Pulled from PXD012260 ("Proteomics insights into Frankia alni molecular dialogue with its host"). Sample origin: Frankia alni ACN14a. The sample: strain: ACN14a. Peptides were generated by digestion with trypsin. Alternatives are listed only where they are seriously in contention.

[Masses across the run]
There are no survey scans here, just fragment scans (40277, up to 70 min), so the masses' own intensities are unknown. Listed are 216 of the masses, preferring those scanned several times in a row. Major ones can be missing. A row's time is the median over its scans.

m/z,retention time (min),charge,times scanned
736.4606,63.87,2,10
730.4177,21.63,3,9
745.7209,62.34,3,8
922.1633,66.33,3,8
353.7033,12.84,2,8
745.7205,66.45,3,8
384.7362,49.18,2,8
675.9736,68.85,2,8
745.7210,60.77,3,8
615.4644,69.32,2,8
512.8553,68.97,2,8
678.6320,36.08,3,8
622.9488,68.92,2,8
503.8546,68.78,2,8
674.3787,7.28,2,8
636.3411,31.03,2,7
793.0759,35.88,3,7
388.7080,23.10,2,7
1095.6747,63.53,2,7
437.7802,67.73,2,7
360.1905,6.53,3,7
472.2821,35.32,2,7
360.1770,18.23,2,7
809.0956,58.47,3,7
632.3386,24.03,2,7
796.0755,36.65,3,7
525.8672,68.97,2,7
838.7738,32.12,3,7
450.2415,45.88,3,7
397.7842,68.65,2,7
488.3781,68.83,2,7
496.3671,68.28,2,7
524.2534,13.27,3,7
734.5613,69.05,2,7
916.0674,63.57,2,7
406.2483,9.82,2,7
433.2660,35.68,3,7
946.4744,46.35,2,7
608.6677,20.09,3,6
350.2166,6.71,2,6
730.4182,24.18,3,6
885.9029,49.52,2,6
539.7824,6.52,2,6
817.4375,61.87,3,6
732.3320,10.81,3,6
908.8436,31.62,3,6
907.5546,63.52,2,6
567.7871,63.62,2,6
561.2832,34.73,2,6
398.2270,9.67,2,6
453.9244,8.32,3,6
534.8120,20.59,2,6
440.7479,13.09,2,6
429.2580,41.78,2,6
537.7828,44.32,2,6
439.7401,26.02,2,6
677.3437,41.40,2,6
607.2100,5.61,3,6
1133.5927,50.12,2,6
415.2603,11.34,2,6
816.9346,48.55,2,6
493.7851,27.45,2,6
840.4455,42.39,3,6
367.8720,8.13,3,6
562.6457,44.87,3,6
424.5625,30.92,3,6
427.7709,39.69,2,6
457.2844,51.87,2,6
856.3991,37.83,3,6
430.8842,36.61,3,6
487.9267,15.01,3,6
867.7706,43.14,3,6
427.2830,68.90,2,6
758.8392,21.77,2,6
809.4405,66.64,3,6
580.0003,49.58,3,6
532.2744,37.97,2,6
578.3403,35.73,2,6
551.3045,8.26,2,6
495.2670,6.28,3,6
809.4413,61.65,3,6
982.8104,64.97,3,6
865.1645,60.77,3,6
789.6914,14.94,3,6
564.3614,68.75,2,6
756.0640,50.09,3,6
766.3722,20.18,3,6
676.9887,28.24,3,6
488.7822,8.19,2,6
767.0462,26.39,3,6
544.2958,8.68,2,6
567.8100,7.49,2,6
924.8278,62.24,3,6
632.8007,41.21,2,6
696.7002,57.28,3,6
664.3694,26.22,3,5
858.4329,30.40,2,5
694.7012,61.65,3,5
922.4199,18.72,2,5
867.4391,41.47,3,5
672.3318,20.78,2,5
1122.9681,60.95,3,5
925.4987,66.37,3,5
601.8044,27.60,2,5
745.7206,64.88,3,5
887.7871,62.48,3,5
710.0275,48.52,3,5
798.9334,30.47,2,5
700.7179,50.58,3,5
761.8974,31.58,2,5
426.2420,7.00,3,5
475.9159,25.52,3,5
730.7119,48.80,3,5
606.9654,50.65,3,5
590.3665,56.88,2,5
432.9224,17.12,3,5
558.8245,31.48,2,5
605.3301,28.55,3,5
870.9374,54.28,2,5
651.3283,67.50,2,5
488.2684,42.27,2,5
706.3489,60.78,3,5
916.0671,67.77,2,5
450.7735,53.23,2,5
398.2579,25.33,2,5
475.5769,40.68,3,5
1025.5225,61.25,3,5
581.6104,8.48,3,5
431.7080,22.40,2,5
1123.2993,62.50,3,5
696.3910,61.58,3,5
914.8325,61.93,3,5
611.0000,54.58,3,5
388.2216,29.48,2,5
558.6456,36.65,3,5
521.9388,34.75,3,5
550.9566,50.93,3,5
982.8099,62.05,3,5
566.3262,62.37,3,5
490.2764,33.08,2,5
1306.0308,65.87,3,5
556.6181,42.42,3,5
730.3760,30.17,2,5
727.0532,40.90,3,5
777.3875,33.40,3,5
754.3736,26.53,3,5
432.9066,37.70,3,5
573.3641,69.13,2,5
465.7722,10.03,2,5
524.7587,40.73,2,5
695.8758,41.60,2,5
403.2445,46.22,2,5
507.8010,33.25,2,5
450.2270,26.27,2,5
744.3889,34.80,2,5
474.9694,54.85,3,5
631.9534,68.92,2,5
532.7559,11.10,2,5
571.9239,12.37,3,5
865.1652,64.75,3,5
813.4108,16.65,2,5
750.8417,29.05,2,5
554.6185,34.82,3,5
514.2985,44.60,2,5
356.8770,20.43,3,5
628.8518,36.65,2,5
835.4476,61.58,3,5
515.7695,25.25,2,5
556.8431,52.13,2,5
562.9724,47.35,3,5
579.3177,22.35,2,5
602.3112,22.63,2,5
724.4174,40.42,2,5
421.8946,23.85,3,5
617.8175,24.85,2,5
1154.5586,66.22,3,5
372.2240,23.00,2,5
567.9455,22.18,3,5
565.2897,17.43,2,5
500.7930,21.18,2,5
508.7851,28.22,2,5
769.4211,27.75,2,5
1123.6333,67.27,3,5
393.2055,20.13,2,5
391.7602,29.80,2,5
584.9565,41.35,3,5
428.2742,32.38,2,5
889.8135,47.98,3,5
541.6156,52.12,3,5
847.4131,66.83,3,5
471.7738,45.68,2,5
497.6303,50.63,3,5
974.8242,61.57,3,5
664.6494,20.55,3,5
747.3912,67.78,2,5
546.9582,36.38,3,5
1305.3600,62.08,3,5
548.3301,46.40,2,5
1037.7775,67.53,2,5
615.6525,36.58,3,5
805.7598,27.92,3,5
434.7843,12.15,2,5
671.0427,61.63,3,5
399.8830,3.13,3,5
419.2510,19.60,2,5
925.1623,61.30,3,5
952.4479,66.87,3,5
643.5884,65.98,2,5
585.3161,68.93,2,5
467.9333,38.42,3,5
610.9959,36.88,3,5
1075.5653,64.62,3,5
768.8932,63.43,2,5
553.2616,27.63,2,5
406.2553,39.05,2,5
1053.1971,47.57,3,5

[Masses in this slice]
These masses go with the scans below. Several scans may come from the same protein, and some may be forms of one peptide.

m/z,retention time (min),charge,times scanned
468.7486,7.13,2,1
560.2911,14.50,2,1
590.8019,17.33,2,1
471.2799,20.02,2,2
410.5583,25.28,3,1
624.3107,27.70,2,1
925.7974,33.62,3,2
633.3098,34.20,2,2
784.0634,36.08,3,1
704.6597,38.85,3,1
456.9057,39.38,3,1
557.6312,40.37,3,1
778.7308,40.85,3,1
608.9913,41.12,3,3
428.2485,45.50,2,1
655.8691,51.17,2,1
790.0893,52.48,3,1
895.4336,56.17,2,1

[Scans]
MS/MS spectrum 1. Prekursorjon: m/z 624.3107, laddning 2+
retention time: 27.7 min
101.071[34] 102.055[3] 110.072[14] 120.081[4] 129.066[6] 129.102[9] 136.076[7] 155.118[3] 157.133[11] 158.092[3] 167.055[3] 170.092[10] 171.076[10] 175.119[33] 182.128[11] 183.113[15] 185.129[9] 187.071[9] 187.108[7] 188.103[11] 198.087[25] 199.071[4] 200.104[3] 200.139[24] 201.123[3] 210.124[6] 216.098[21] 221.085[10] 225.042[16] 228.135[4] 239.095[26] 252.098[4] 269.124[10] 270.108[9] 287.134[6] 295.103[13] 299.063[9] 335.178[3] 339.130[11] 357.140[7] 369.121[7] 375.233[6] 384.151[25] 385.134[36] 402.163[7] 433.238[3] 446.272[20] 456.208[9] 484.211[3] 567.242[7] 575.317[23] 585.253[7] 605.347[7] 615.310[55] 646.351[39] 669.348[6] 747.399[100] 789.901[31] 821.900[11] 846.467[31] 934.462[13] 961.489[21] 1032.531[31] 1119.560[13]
Identified fragments:
y1: 175.119
y3: 375.233
y4: 446.272
y5: 575.317
y6: 646.351
y7: 747.399
y8: 846.467
y9: 961.489
y10: 1032.531
y11: 1119.560
b2: 216.098
b3: 287.134
b4: 402.163
y1-NH3: 158.092
b2-H2O: 198.087
b2-NH3: 199.071
b3-H2O: 269.124
b3-NH3: 270.108
b4-H2O: 384.151
b4-NH3: 385.134
b6-NH3: 585.253
a1: 101.071
a2: 188.103
precursor-H2O++: 615.310
int. VT-H2O: 183.113
int. AD: 187.071
int. VT: 201.123
imm E: 102.055
Potential peptides:
1. QSADVTAEASLR [90%]

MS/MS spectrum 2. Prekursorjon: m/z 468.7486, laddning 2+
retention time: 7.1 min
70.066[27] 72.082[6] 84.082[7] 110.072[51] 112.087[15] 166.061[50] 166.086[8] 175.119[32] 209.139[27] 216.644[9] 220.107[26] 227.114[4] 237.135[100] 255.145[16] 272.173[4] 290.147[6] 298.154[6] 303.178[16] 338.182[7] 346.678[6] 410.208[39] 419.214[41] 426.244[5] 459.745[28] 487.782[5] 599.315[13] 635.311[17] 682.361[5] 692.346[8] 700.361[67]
Identified fragments:
y1: 175.119
y2: 272.173
y5: 599.315
y6: 700.361
y7++: 419.214
b2: 237.135
b3: 338.182
y2-NH3: 255.145
y7-H2O++: 410.208
a2: 209.139
precursor-H2O++: 459.745
imm P: 70.066
imm V: 72.082
imm H: 110.072
imm R-NH3: 112.087
Potential peptides:
1. VHTEPTPR [99%]

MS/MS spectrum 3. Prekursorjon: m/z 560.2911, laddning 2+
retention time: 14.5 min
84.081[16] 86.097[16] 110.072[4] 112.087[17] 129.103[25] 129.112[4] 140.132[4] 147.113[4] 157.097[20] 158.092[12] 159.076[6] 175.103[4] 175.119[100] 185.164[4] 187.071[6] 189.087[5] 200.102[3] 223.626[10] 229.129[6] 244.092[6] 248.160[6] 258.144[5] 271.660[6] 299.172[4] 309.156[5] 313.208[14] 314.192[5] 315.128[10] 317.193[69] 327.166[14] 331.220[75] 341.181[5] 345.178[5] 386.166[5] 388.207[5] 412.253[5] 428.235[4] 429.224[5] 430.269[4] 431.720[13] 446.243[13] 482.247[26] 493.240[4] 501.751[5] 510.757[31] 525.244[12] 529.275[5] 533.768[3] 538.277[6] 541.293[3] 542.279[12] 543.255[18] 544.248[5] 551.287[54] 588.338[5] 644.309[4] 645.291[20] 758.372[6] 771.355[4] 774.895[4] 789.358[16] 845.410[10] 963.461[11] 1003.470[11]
Identified fragments:
y1: 175.119
y2: 331.220
y3: 446.243
y6++: 388.207
y7++: 431.720
y8++: 482.247
y9++: 510.757
b2: 157.097
b3: 258.144
b4: 345.178
b8: 789.358
y1-NH3: 158.092
y2-H2O: 313.208
y2-NH3: 314.192
y3-H2O: 428.235
y3-NH3: 429.224
y4-H2O: 543.255
y4-NH3: 544.248
y5-H2O: 644.309
y5-NH3: 645.291
y6-NH3: 758.372
y7-NH3: 845.410
y9-NH3: 1003.470
y9-H2O++: 501.751
b4-H2O: 327.166
b6-H2O: 541.293
b8-H2O: 771.355
a2: 129.103
precursor-H2O++: 551.287
int. GT: 159.076
int. TS: 189.087
imm L/I: 86.097
imm R-NH3: 112.087
Potential peptides:
1. VGTSLTDDRR [99%]

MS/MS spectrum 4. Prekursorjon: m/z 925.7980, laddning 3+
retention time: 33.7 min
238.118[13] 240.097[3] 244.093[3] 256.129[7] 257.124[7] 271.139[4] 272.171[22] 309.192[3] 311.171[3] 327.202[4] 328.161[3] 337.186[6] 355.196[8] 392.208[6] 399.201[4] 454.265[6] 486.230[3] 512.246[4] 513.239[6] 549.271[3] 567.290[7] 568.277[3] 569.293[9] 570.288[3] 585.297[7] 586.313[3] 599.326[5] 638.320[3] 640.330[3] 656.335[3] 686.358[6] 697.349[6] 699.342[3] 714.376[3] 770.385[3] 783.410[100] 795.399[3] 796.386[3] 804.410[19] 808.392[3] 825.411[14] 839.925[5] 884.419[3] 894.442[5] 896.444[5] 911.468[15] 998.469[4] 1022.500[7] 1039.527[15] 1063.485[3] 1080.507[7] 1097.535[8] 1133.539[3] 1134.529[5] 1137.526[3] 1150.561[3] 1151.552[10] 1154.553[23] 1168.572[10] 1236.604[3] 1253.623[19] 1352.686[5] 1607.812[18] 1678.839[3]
Identified fragments:
y2: 272.171
y6: 599.326
y7: 686.358
y8: 783.410
y8++: 392.208
y9: 911.468
y10: 1039.527
y11: 1154.553
y12: 1253.623
y13: 1352.686
y16: 1607.812
y16++: 804.410
y17: 1678.839
y17++: 839.925
b3: 271.139
b4: 399.201
b5: 486.230
b6: 585.297
b7: 656.335
b8: 770.385
b9: 884.419
b10: 998.469
b11: 1097.535
b12: 1168.572
y9-NH3: 894.442
y10-NH3: 1022.500
y11-NH3: 1137.526
y12-NH3: 1236.604
y16-H2O++: 795.399
b6-H2O: 567.290
b6-NH3: 568.277
b7-H2O: 638.320
b11-NH3: 1080.507
b12-H2O: 1150.561
b12-NH3: 1151.552
int. PGT-H2O: 238.118
int. DQ: 244.093
int. PGT: 256.129
int. QQ: 257.124
int. NVP: 311.171
int. AQQ: 328.161
int. PGTV: 355.196
int. PGTVV: 454.265
int. PSGGNV: 512.246
int. PGTVVD: 569.293
Potential peptides:
1. AAQQSVANNNVAPGTVVDQQPSGGNVPR [99%]

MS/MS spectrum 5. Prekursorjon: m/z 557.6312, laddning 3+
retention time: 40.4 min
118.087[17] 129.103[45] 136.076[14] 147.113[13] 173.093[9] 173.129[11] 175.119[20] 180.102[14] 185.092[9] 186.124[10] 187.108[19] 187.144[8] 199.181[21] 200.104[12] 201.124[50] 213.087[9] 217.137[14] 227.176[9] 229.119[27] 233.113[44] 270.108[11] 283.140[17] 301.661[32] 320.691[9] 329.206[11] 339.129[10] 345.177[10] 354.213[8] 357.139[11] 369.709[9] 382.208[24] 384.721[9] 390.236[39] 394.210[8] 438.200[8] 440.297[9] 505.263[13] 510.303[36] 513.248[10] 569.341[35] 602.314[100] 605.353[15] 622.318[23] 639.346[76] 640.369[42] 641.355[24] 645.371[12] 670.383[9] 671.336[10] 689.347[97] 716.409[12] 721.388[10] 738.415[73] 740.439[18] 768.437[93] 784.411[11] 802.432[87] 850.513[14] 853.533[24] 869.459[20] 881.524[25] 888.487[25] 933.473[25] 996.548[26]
Identified fragments:
y1: 147.113
y4: 390.236
y5: 505.263
y6: 602.314
y6++: 301.661
y7: 689.347
y7++: 345.177
y8: 802.432
y9: 933.473
b2: 229.119
b6: 639.346
b7: 738.415
b7++: 369.709
b8: 869.459
y1-H2O: 129.103
y4-NH3++: 187.108
y7-H2O: 671.336
b6-NH3: 622.318
b7-NH3: 721.388
a2: 201.124
int. SP: 185.092
int. PD: 213.087
int. PDG: 270.108
int. PAN: 283.140
int. SPDG: 357.139
int. PANV: 382.208
int. PANVM: 513.248
Potential peptides:
1. DIKPANVMLSPDGSVK [99%]

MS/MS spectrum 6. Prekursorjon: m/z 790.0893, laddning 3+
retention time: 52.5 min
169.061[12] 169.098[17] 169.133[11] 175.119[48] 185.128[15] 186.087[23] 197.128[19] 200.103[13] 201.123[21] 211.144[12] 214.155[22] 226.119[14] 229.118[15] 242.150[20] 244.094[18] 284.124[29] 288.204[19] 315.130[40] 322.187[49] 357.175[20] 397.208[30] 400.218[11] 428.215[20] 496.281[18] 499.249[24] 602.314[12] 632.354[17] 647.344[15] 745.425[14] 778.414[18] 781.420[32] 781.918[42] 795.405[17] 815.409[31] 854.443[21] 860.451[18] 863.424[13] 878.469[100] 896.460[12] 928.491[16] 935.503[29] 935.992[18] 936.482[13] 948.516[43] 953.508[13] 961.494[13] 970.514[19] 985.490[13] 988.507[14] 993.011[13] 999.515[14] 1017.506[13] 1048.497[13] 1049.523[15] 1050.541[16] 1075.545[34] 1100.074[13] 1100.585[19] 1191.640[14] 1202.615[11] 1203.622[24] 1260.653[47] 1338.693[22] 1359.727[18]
Identified fragments:
y1: 175.119
y2: 288.204
y8: 860.451
y9: 988.507
y10: 1075.545
y11: 1203.622
y11++: 602.314
y12: 1260.653
y13: 1359.727
y17++: 878.469
y19++: 970.514
b3: 200.103
b4: 315.130
b5: 428.215
b6: 499.249
y3-NH3: 400.218
b17-NH3++: 781.420
int. AGD: 244.094
int. PAD: 284.124
int. AGDI: 357.175
int. IPAD: 397.208
b17-NH3++ M+1: 781.918
Potential peptides:
1. AAGDIAIPADLVGKSQATAEAELR via the M+1 peak [99%]

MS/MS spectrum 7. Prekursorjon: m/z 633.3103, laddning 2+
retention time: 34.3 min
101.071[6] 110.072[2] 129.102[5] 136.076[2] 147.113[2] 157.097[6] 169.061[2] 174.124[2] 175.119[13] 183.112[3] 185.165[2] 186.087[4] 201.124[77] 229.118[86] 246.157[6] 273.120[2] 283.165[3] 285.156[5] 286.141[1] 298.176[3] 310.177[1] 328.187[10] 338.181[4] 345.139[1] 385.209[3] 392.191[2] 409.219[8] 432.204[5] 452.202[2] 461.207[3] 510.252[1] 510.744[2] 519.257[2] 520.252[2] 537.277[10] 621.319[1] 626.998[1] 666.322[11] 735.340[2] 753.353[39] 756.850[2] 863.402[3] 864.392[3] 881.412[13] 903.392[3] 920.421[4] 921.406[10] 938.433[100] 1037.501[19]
Identified fragments:
y1: 175.119
y2: 246.157
y3: 409.219
y4: 537.277
y5: 666.322
y6: 753.353
y7: 881.412
y8: 938.433
y9: 1037.501
y9++: 519.257
b2: 229.118
b3: 328.187
b4: 385.209
y3-NH3: 392.191
y4-NH3: 520.252
y6-H2O: 735.340
y7-H2O: 863.402
y7-NH3: 864.392
y7-H2O++: 432.204
y8-H2O: 920.421
y8-NH3: 921.406
y8-NH3++: 461.207
y9-H2O++: 510.252
y9-NH3++: 510.744
b3-H2O: 310.177
a2: 201.124
int. VG-CO: 129.102
int. VG: 157.097
int. GQ: 186.087
int. GQS: 273.120
int. VGQ: 285.156
int. QSE: 345.139
imm Q: 101.071
imm Y: 136.076
Potential peptides:
1. DLVGQSEQYAR [99%]

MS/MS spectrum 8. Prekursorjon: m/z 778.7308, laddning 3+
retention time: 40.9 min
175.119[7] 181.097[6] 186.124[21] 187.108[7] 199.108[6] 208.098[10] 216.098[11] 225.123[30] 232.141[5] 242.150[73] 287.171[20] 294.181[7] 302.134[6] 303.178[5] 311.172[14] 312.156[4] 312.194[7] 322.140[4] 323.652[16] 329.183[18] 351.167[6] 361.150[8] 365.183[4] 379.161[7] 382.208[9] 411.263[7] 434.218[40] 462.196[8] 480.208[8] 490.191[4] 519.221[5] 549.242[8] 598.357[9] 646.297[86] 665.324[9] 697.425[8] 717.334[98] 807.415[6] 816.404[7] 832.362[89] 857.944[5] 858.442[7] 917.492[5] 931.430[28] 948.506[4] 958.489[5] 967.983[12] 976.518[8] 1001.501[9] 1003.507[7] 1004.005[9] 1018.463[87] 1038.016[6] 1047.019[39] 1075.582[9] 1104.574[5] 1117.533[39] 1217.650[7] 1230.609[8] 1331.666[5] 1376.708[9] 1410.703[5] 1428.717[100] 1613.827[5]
Identified fragments:
y1: 175.119
y2: 232.141
y3: 303.178
y4: 434.218
y5: 549.242
y6: 646.297
y6++: 323.652
y7: 717.334
y8: 832.362
y9: 931.430
y10: 1018.463
y11: 1117.533
y12: 1230.609
y13: 1331.666
y14: 1428.717
y16: 1613.827
y16++: 807.415
y17++: 857.944
y19++: 967.983
y21++: 1047.019
b2: 242.150
b3: 329.183
b11: 1104.574
b12: 1217.650
y14-H2O: 1410.703
y21-H2O++: 1038.016
b2-NH3: 225.123
b3-H2O: 311.172
b3-NH3: 312.156
b4-H2O: 382.208
int. PT-H2O: 181.097
int. GK: 186.124
int. VS: 187.108
int. PT: 199.108
int. QS: 216.098
int. TGK: 287.171
int. PTI-H2O: 294.181
int. SVD: 302.134
int. PTI: 312.194
int. GYT: 322.140
int. SAGY: 379.161
int. PTIV: 411.263
y17++ M+1: 858.442
Potential peptides:
1. LQSAGYTGKPTIVSVDAPDMAGR [99%]

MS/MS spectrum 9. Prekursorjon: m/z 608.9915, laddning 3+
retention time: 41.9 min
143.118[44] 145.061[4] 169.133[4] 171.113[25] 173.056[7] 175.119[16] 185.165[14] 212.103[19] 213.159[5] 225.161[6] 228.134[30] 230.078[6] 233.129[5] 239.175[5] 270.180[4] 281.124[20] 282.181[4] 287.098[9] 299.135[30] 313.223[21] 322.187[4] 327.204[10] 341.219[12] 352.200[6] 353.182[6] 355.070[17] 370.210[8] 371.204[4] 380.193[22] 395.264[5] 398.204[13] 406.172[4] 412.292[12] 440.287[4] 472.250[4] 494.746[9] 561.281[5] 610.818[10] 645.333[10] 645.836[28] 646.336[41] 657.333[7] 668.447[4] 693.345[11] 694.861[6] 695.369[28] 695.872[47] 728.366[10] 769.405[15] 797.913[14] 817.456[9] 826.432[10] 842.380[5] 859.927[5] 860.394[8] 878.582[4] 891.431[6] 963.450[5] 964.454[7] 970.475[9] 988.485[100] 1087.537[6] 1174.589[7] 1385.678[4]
Identified fragments:
y3: 371.204
y4: 472.250
y6: 657.333
y7: 728.366
y8: 891.431
y9: 988.485
y9++: 494.746
y11: 1174.589
y13: 1385.678
y13++: 693.345
b2: 171.113
b3: 228.134
b4: 341.219
b5: 440.287
y9-H2O: 970.475
a2: 143.118
a4: 313.223
a5: 412.292
int. GLV: 270.180
int. PNS-H2O: 281.124
int. PNS: 299.135
int. VPNS: 398.204
Potential peptides:
1. GLGLVPNSVPYANATSHK [99%]

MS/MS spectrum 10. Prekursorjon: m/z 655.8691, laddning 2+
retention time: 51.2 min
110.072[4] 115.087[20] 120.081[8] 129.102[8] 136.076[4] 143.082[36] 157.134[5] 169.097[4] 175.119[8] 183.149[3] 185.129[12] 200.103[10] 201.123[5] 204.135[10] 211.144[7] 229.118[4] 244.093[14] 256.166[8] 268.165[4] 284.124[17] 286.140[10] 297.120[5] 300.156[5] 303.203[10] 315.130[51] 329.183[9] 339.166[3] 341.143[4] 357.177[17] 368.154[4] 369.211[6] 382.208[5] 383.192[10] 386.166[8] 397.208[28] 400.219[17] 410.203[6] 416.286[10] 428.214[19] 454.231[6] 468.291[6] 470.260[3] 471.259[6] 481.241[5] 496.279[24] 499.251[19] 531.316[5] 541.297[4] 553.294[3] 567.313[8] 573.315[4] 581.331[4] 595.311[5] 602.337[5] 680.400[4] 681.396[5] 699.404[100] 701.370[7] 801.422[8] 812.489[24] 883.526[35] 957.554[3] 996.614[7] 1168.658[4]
Identified fragments:
y2: 204.135
y3: 303.203
y4: 416.286
y5: 531.316
y7: 699.404
y8: 812.489
y9: 883.526
y10: 996.614
y12: 1168.658
b2: 143.082
b3: 200.103
b4: 315.130
b5: 428.214
b6: 499.251
y1-H2O: 129.102
y7-H2O: 681.396
b4-H2O: 297.120
b5-H2O: 410.203
b6-H2O: 481.241
a2: 115.087
a5: 400.219
a6: 471.259
int. IA-CO: 157.134
int. PA: 169.097
int. IP-CO: 183.149
int. IA: 185.129
int. DI-CO: 201.123
int. IP: 211.144
int. DI: 229.118
int. AGD: 244.093
int. PAD: 284.124
int. GDI: 286.140
int. DIA: 300.156
int. AGDI: 357.177
int. IPAD: 397.208
int. PADLV: 496.279
Potential peptides:
1. AAGDIAIPADLVGK [99%]

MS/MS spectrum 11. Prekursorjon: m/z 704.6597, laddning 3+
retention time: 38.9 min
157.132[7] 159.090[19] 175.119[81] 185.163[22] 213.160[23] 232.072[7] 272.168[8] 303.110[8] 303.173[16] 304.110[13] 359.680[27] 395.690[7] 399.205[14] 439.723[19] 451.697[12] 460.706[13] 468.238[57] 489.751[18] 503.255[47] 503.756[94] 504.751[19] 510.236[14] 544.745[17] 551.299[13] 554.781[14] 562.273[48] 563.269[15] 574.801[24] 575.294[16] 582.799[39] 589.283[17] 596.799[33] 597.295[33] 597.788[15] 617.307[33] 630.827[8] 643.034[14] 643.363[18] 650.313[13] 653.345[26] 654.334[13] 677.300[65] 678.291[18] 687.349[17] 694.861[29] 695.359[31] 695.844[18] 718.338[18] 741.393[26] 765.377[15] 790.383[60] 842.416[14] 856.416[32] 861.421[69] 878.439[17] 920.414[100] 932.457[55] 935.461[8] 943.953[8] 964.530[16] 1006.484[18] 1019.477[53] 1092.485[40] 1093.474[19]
Identified fragments:
y1: 175.119
y3: 399.205
y4: 562.273
y5: 677.300
y6: 790.383
y6++: 395.690
y7: 861.421
y8: 932.457
y9: 1092.485
b5: 617.307
b6++: 359.680
b8: 920.414
b8++: 460.706
b9: 1019.477
b7-CH4SO: 741.393
b8-CH4SO: 856.416
int. C[Carbamidomethyl]A: 232.072
int. C[Carbamidomethyl]AA: 303.110
Potential peptides:
1. RAM[Oxidation]EITSDVC[Carbamidomethyl]AALDYSHR via the M+1 peak [99%]

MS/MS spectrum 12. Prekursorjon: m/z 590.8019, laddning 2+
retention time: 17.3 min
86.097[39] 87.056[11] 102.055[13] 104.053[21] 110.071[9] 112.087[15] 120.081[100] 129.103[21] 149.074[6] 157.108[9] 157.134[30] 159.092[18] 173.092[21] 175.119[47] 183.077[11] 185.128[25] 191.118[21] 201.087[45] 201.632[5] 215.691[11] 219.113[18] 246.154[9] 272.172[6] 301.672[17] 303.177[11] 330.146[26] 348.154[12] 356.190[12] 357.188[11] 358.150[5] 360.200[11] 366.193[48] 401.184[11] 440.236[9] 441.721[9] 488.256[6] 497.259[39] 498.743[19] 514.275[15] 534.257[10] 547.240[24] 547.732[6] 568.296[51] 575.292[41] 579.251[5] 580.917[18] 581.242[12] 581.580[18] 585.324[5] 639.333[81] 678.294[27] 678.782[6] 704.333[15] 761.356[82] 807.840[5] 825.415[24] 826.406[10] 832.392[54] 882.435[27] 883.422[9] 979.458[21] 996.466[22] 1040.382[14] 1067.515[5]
Identified fragments:
y1: 175.119
y2: 303.177
y3: 440.236
y4: 497.259
y5: 568.296
y6: 639.333
y7: 825.415
y8: 882.435
y8++: 441.721
y9++: 498.743
y10: 1067.515
y10++: 534.257
b2: 185.128
b4: 356.190
y1-H2O: 157.108
y9-NH3: 979.458
a2: 157.134
int. NGW: 358.150
imm L/I: 86.097
imm N: 87.056
imm H: 110.071
imm R-NH3: 112.087
imm W: 159.092
Potential peptides:
1. LANGWAAGHQR [99%]
Further peaks fit a co-eluting peptide: EAFAGESQANR (2+, m/z 590.27): b2 201.087, b3 348.154, y3 360.200, y4 488.256, y5 575.292, y6 704.333, y7 761.356, y8 832.392

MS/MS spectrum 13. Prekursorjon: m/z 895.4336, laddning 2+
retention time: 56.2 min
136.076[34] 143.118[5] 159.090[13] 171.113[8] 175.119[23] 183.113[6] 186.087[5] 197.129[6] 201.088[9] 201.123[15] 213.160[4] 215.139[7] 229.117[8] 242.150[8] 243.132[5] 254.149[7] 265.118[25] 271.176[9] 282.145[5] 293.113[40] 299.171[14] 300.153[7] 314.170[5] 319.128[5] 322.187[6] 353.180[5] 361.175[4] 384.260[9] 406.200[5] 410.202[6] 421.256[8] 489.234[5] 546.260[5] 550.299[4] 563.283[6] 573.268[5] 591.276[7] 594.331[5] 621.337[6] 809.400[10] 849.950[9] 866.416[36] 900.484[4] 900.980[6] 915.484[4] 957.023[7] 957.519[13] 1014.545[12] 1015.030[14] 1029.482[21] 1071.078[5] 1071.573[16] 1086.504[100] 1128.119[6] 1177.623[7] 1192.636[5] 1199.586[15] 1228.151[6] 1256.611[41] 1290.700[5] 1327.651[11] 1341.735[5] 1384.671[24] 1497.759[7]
Identified fragments:
y1: 175.119
y2: 322.187
y3: 421.256
y4: 550.299
y5: 621.337
y7: 809.400
y8: 866.416
y9: 1029.482
y10: 1086.504
y11: 1199.586
y12: 1256.611
y13: 1327.651
y14: 1384.671
y15: 1497.759
b2: 293.113
b3: 406.200
b6: 591.276
b6-H2O: 573.268
a2: 265.118
a6: 563.283
int. LG-CO: 143.118
int. LG: 171.113
int. GAG: 186.087
int. AE: 201.088
int. EV-CO: 201.123
int. EL-CO: 215.139
int. EV: 229.117
int. LGA: 242.150
int. EL: 243.132
int. ELG-H2O: 282.145
int. LGAG: 299.171
int. ELG: 300.153
imm Y: 136.076
Potential peptides:
1. YELGAGIGYGGMAEVFR [99%]

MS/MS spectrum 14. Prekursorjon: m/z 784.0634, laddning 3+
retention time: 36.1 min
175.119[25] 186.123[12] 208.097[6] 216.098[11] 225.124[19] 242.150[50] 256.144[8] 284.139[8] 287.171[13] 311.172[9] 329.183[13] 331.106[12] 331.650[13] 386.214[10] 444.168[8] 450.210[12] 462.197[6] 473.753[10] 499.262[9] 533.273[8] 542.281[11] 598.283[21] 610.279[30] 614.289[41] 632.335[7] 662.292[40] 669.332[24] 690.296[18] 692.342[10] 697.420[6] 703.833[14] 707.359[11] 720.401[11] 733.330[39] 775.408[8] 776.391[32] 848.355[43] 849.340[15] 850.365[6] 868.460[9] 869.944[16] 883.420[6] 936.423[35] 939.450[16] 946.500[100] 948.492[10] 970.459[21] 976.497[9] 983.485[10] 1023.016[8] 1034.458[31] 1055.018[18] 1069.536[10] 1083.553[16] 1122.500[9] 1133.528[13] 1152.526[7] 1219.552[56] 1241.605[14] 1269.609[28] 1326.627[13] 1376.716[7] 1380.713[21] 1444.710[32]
Against scan 8, the neutral mass is about 16.00 Da heavier. The peaks in common include that scan's b2, b3 and y1. Moved by the same mass, divided by the ion's charge: that scan's y4 to 450.210, y6 to 662.292, y6++ to 331.650, y7 to 733.330, y8 to 848.355.
Identified fragments:
y1: 175.119
y4: 450.210
y6: 662.292
y6++: 331.650
y7: 733.330
y8: 848.355
y10: 1034.458
y11: 1133.528
y14: 1444.710
y21++: 1055.018
b2: 242.150
b3: 329.183
y4-CH4SO: 386.214
y7-CH4SO: 669.332
y10-CH4SO: 970.459
y14-CH4SO: 1380.713
y21-CH4SO++: 1023.016
b2-NH3: 225.124
b3-H2O: 311.172
int. SAG: 216.098
int. TGK: 287.171
Potential peptides:
1. LQSAGYTGKPTIVSVDAPDM[Oxidation]AGR [90%]

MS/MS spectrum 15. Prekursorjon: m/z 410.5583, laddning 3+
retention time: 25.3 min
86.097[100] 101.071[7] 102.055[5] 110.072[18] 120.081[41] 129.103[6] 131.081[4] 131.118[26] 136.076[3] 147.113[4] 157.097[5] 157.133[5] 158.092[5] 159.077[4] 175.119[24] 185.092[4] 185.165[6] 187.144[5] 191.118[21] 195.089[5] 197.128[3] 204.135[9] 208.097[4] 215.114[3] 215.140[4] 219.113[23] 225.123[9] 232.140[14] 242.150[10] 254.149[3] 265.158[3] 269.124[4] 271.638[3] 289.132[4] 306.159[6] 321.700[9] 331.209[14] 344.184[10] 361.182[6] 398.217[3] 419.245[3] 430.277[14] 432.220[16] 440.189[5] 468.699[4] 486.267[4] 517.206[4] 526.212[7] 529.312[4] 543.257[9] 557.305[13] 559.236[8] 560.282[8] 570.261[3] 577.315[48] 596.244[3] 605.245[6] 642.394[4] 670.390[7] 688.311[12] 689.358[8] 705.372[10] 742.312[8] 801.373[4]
Identified fragments:
y1: 175.119
y2: 232.140
y3: 361.182
y4: 432.220
y5: 560.282
b2: 215.140
b4: 486.267
b5: 557.305
b6: 670.390
y1-NH3: 158.092
y2-NH3: 215.114
y5-NH3: 543.257
y5-H2O++: 271.638
b2-H2O: 197.128
a2: 187.144
a5: 529.312
a6: 642.394
imm L/I: 86.097
imm Q: 101.071
imm E: 102.055
Potential peptides:
1. TLRDALQAEGR [99%]

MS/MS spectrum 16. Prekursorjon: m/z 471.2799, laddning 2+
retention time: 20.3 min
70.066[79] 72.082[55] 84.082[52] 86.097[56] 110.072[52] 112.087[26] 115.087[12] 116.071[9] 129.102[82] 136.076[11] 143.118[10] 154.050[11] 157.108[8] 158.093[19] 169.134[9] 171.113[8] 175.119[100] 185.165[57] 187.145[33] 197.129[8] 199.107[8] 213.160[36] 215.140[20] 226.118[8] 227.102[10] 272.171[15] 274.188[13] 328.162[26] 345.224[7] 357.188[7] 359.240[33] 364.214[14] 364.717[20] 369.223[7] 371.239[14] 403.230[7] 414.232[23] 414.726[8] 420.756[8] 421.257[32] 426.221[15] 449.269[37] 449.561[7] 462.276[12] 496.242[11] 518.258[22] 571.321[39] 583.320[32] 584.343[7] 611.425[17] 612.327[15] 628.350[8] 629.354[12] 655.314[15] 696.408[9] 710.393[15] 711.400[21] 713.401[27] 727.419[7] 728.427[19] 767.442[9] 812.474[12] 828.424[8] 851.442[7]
Identified fragments:
y1: 175.119
y3: 359.240
y5: 571.321
y6: 727.419
y6++: 364.214
y7++: 420.756
b2: 215.140
b3: 371.239
b5: 583.320
b6: 696.408
b7: 767.442
y1-H2O: 157.108
y1-NH3: 158.093
y6-NH3: 710.393
b2-H2O: 197.129
a2: 187.145
precursor-H2O++: 462.276
imm P: 70.066
imm L/I: 86.097
imm R-NH3: 112.087
Potential peptides:
1. TLRPDLAR [99%]

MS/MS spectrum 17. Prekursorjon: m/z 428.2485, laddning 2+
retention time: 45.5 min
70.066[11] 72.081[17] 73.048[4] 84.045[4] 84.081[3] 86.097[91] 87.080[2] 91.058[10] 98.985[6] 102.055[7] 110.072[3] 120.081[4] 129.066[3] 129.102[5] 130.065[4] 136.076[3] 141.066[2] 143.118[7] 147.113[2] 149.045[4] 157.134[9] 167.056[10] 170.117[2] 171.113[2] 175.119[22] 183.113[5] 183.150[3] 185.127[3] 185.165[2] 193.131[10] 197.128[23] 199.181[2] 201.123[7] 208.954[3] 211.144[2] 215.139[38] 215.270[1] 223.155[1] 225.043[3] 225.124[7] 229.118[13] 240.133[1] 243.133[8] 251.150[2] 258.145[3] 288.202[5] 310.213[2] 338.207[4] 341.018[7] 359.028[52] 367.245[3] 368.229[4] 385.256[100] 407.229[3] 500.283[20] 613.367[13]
Identified fragments:
y1: 175.119
y2: 288.202
y3: 385.256
y4: 500.283
y5: 613.367
b2: 243.133
y3-H2O: 367.245
y3-NH3: 368.229
b2-H2O: 225.124
b3-H2O: 338.207
a1: 102.055
a2: 215.139
int. PL-CO: 183.150
int. LD-CO: 201.123
int. PL: 211.144
int. LD: 229.118
imm P: 70.066
imm E-H2O: 84.045
imm L/I: 86.097
Potential peptides:
1. ELLDPLR [99%]

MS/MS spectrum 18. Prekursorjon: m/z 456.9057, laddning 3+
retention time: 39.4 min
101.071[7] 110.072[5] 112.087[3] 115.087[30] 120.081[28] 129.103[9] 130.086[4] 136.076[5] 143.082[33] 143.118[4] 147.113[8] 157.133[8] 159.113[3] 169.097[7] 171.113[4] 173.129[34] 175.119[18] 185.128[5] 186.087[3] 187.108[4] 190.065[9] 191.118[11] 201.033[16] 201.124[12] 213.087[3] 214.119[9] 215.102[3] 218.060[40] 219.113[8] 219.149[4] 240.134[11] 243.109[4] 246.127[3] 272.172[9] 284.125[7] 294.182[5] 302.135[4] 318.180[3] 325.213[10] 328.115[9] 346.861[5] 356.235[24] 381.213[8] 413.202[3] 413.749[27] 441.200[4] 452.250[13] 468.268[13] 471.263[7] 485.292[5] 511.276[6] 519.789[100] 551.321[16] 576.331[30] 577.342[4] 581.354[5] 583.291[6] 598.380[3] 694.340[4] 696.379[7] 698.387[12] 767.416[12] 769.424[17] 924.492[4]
Identified fragments:
y1: 175.119
y2: 272.172
y4: 485.292
y5: 598.380
y6++: 356.235
y7++: 413.749
y8++: 471.263
y9++: 519.789
y9+++: 346.861
y10++: 576.331
b2: 218.060
y4-NH3: 468.268
y5-NH3: 581.354
y8-NH3: 924.492
y9-NH3++: 511.276
a2: 190.065
int. LG-CO: 143.118
int. LG: 171.113
int. PD: 213.087
int. PDD: 328.115
int. LPDD: 441.200
imm R-NH3: 112.087
Potential peptides:
1. GC[Carbamidomethyl]LPDDLLGRPR [99%]
Further peaks fit a co-eluting peptide: AAAFVASFK (2+, m/z 456.25): b2 143.082, y1 147.113, b3 214.119, y2 294.182, y3 381.213, y4 452.250, y5 551.321, y6 698.387, y7 769.424

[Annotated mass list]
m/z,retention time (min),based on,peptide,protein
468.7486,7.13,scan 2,VHTEPTPR,VWFA domain-containing protein (Q0RBS7)
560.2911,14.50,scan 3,VGTSLTDDRR,VWFA domain-containing protein (Q0RBS7)
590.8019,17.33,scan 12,LANGWAAGHQR,VWFA domain-containing protein (Q0RBS7)
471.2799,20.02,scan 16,TLRPDLAR,non-specific serine/threonine protein kinase (Q0RB10)
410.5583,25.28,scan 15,TLRDALQAEGR,non-specific serine/threonine protein kinase (Q0RB10)
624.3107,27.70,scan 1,QSADVTAEASLR,Fido domain-containing protein (Q0RBJ7)
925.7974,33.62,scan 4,AAQQSVANNNVAPGTVVDQQPSGGNVPR,non-specific serine/threonine protein kinase (Q0RB10)
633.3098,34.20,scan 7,DLVGQSEQYAR,non-specific serine/threonine protein kinase (Q0RB10)
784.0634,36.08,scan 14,LQSAGYTGKPTIVSVDAPDM[Oxidation]AGR,non-specific serine/threonine protein kinase (Q0RB10)
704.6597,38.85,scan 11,RAM[Oxidation]EITSDVC[Carbamidomethyl]AALDYSHR via the M+1 peak,non-specific serine/threonine protein kinase (Q0RB10)
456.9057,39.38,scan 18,GC[Carbamidomethyl]LPDDLLGRPR,Fido domain-containing protein (Q0RBJ7)
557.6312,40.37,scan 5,DIKPANVMLSPDGSVK,non-specific serine/threonine protein kinase (Q0RB10)
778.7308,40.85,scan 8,LQSAGYTGKPTIVSVDAPDMAGR,non-specific serine/threonine protein kinase (Q0RB10)
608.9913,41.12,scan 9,GLGLVPNSVPYANATSHK,non-specific serine/threonine protein kinase (Q0RB10)
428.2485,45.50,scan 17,ELLDPLR,Fido domain-containing protein (Q0RBJ7)
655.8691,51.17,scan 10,AAGDIAIPADLVGK,non-specific serine/threonine protein kinase (Q0RB10)
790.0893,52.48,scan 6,AAGDIAIPADLVGKSQATAEAELR via the M+1 peak,non-specific serine/threonine protein kinase (Q0RB10)
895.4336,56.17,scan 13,YELGAGIGYGGMAEVFR,non-specific serine/threonine protein kinase (Q0RB10)

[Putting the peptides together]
- Scans 1, 17 and 18: 3 peptides of Fido domain-containing protein (FRAAL6564, Q0RBJ7). These scans cover residues 56-67, 188-199 and 206-212 of its 351 residues.
- Scans 2, 3 and 12: 3 peptides of VWFA domain-containing protein (FRAAL6484, Q0RBS7). These scans cover residues 59-66, 139-149 and 267-276 of its 276 residues.
- Scans 4, 5, 6, 7, 8, 9, 10, 11, 13, 14, 15 and 16: 11 peptides of non-specific serine/threonine protein kinase (FRAAL6755, Q0RB10). These scans cover residues 21-37, 51-58, 109-119, 124-141, 148-163, 424-434, 437-459, 484-525 and 579-606 of its 701 residues.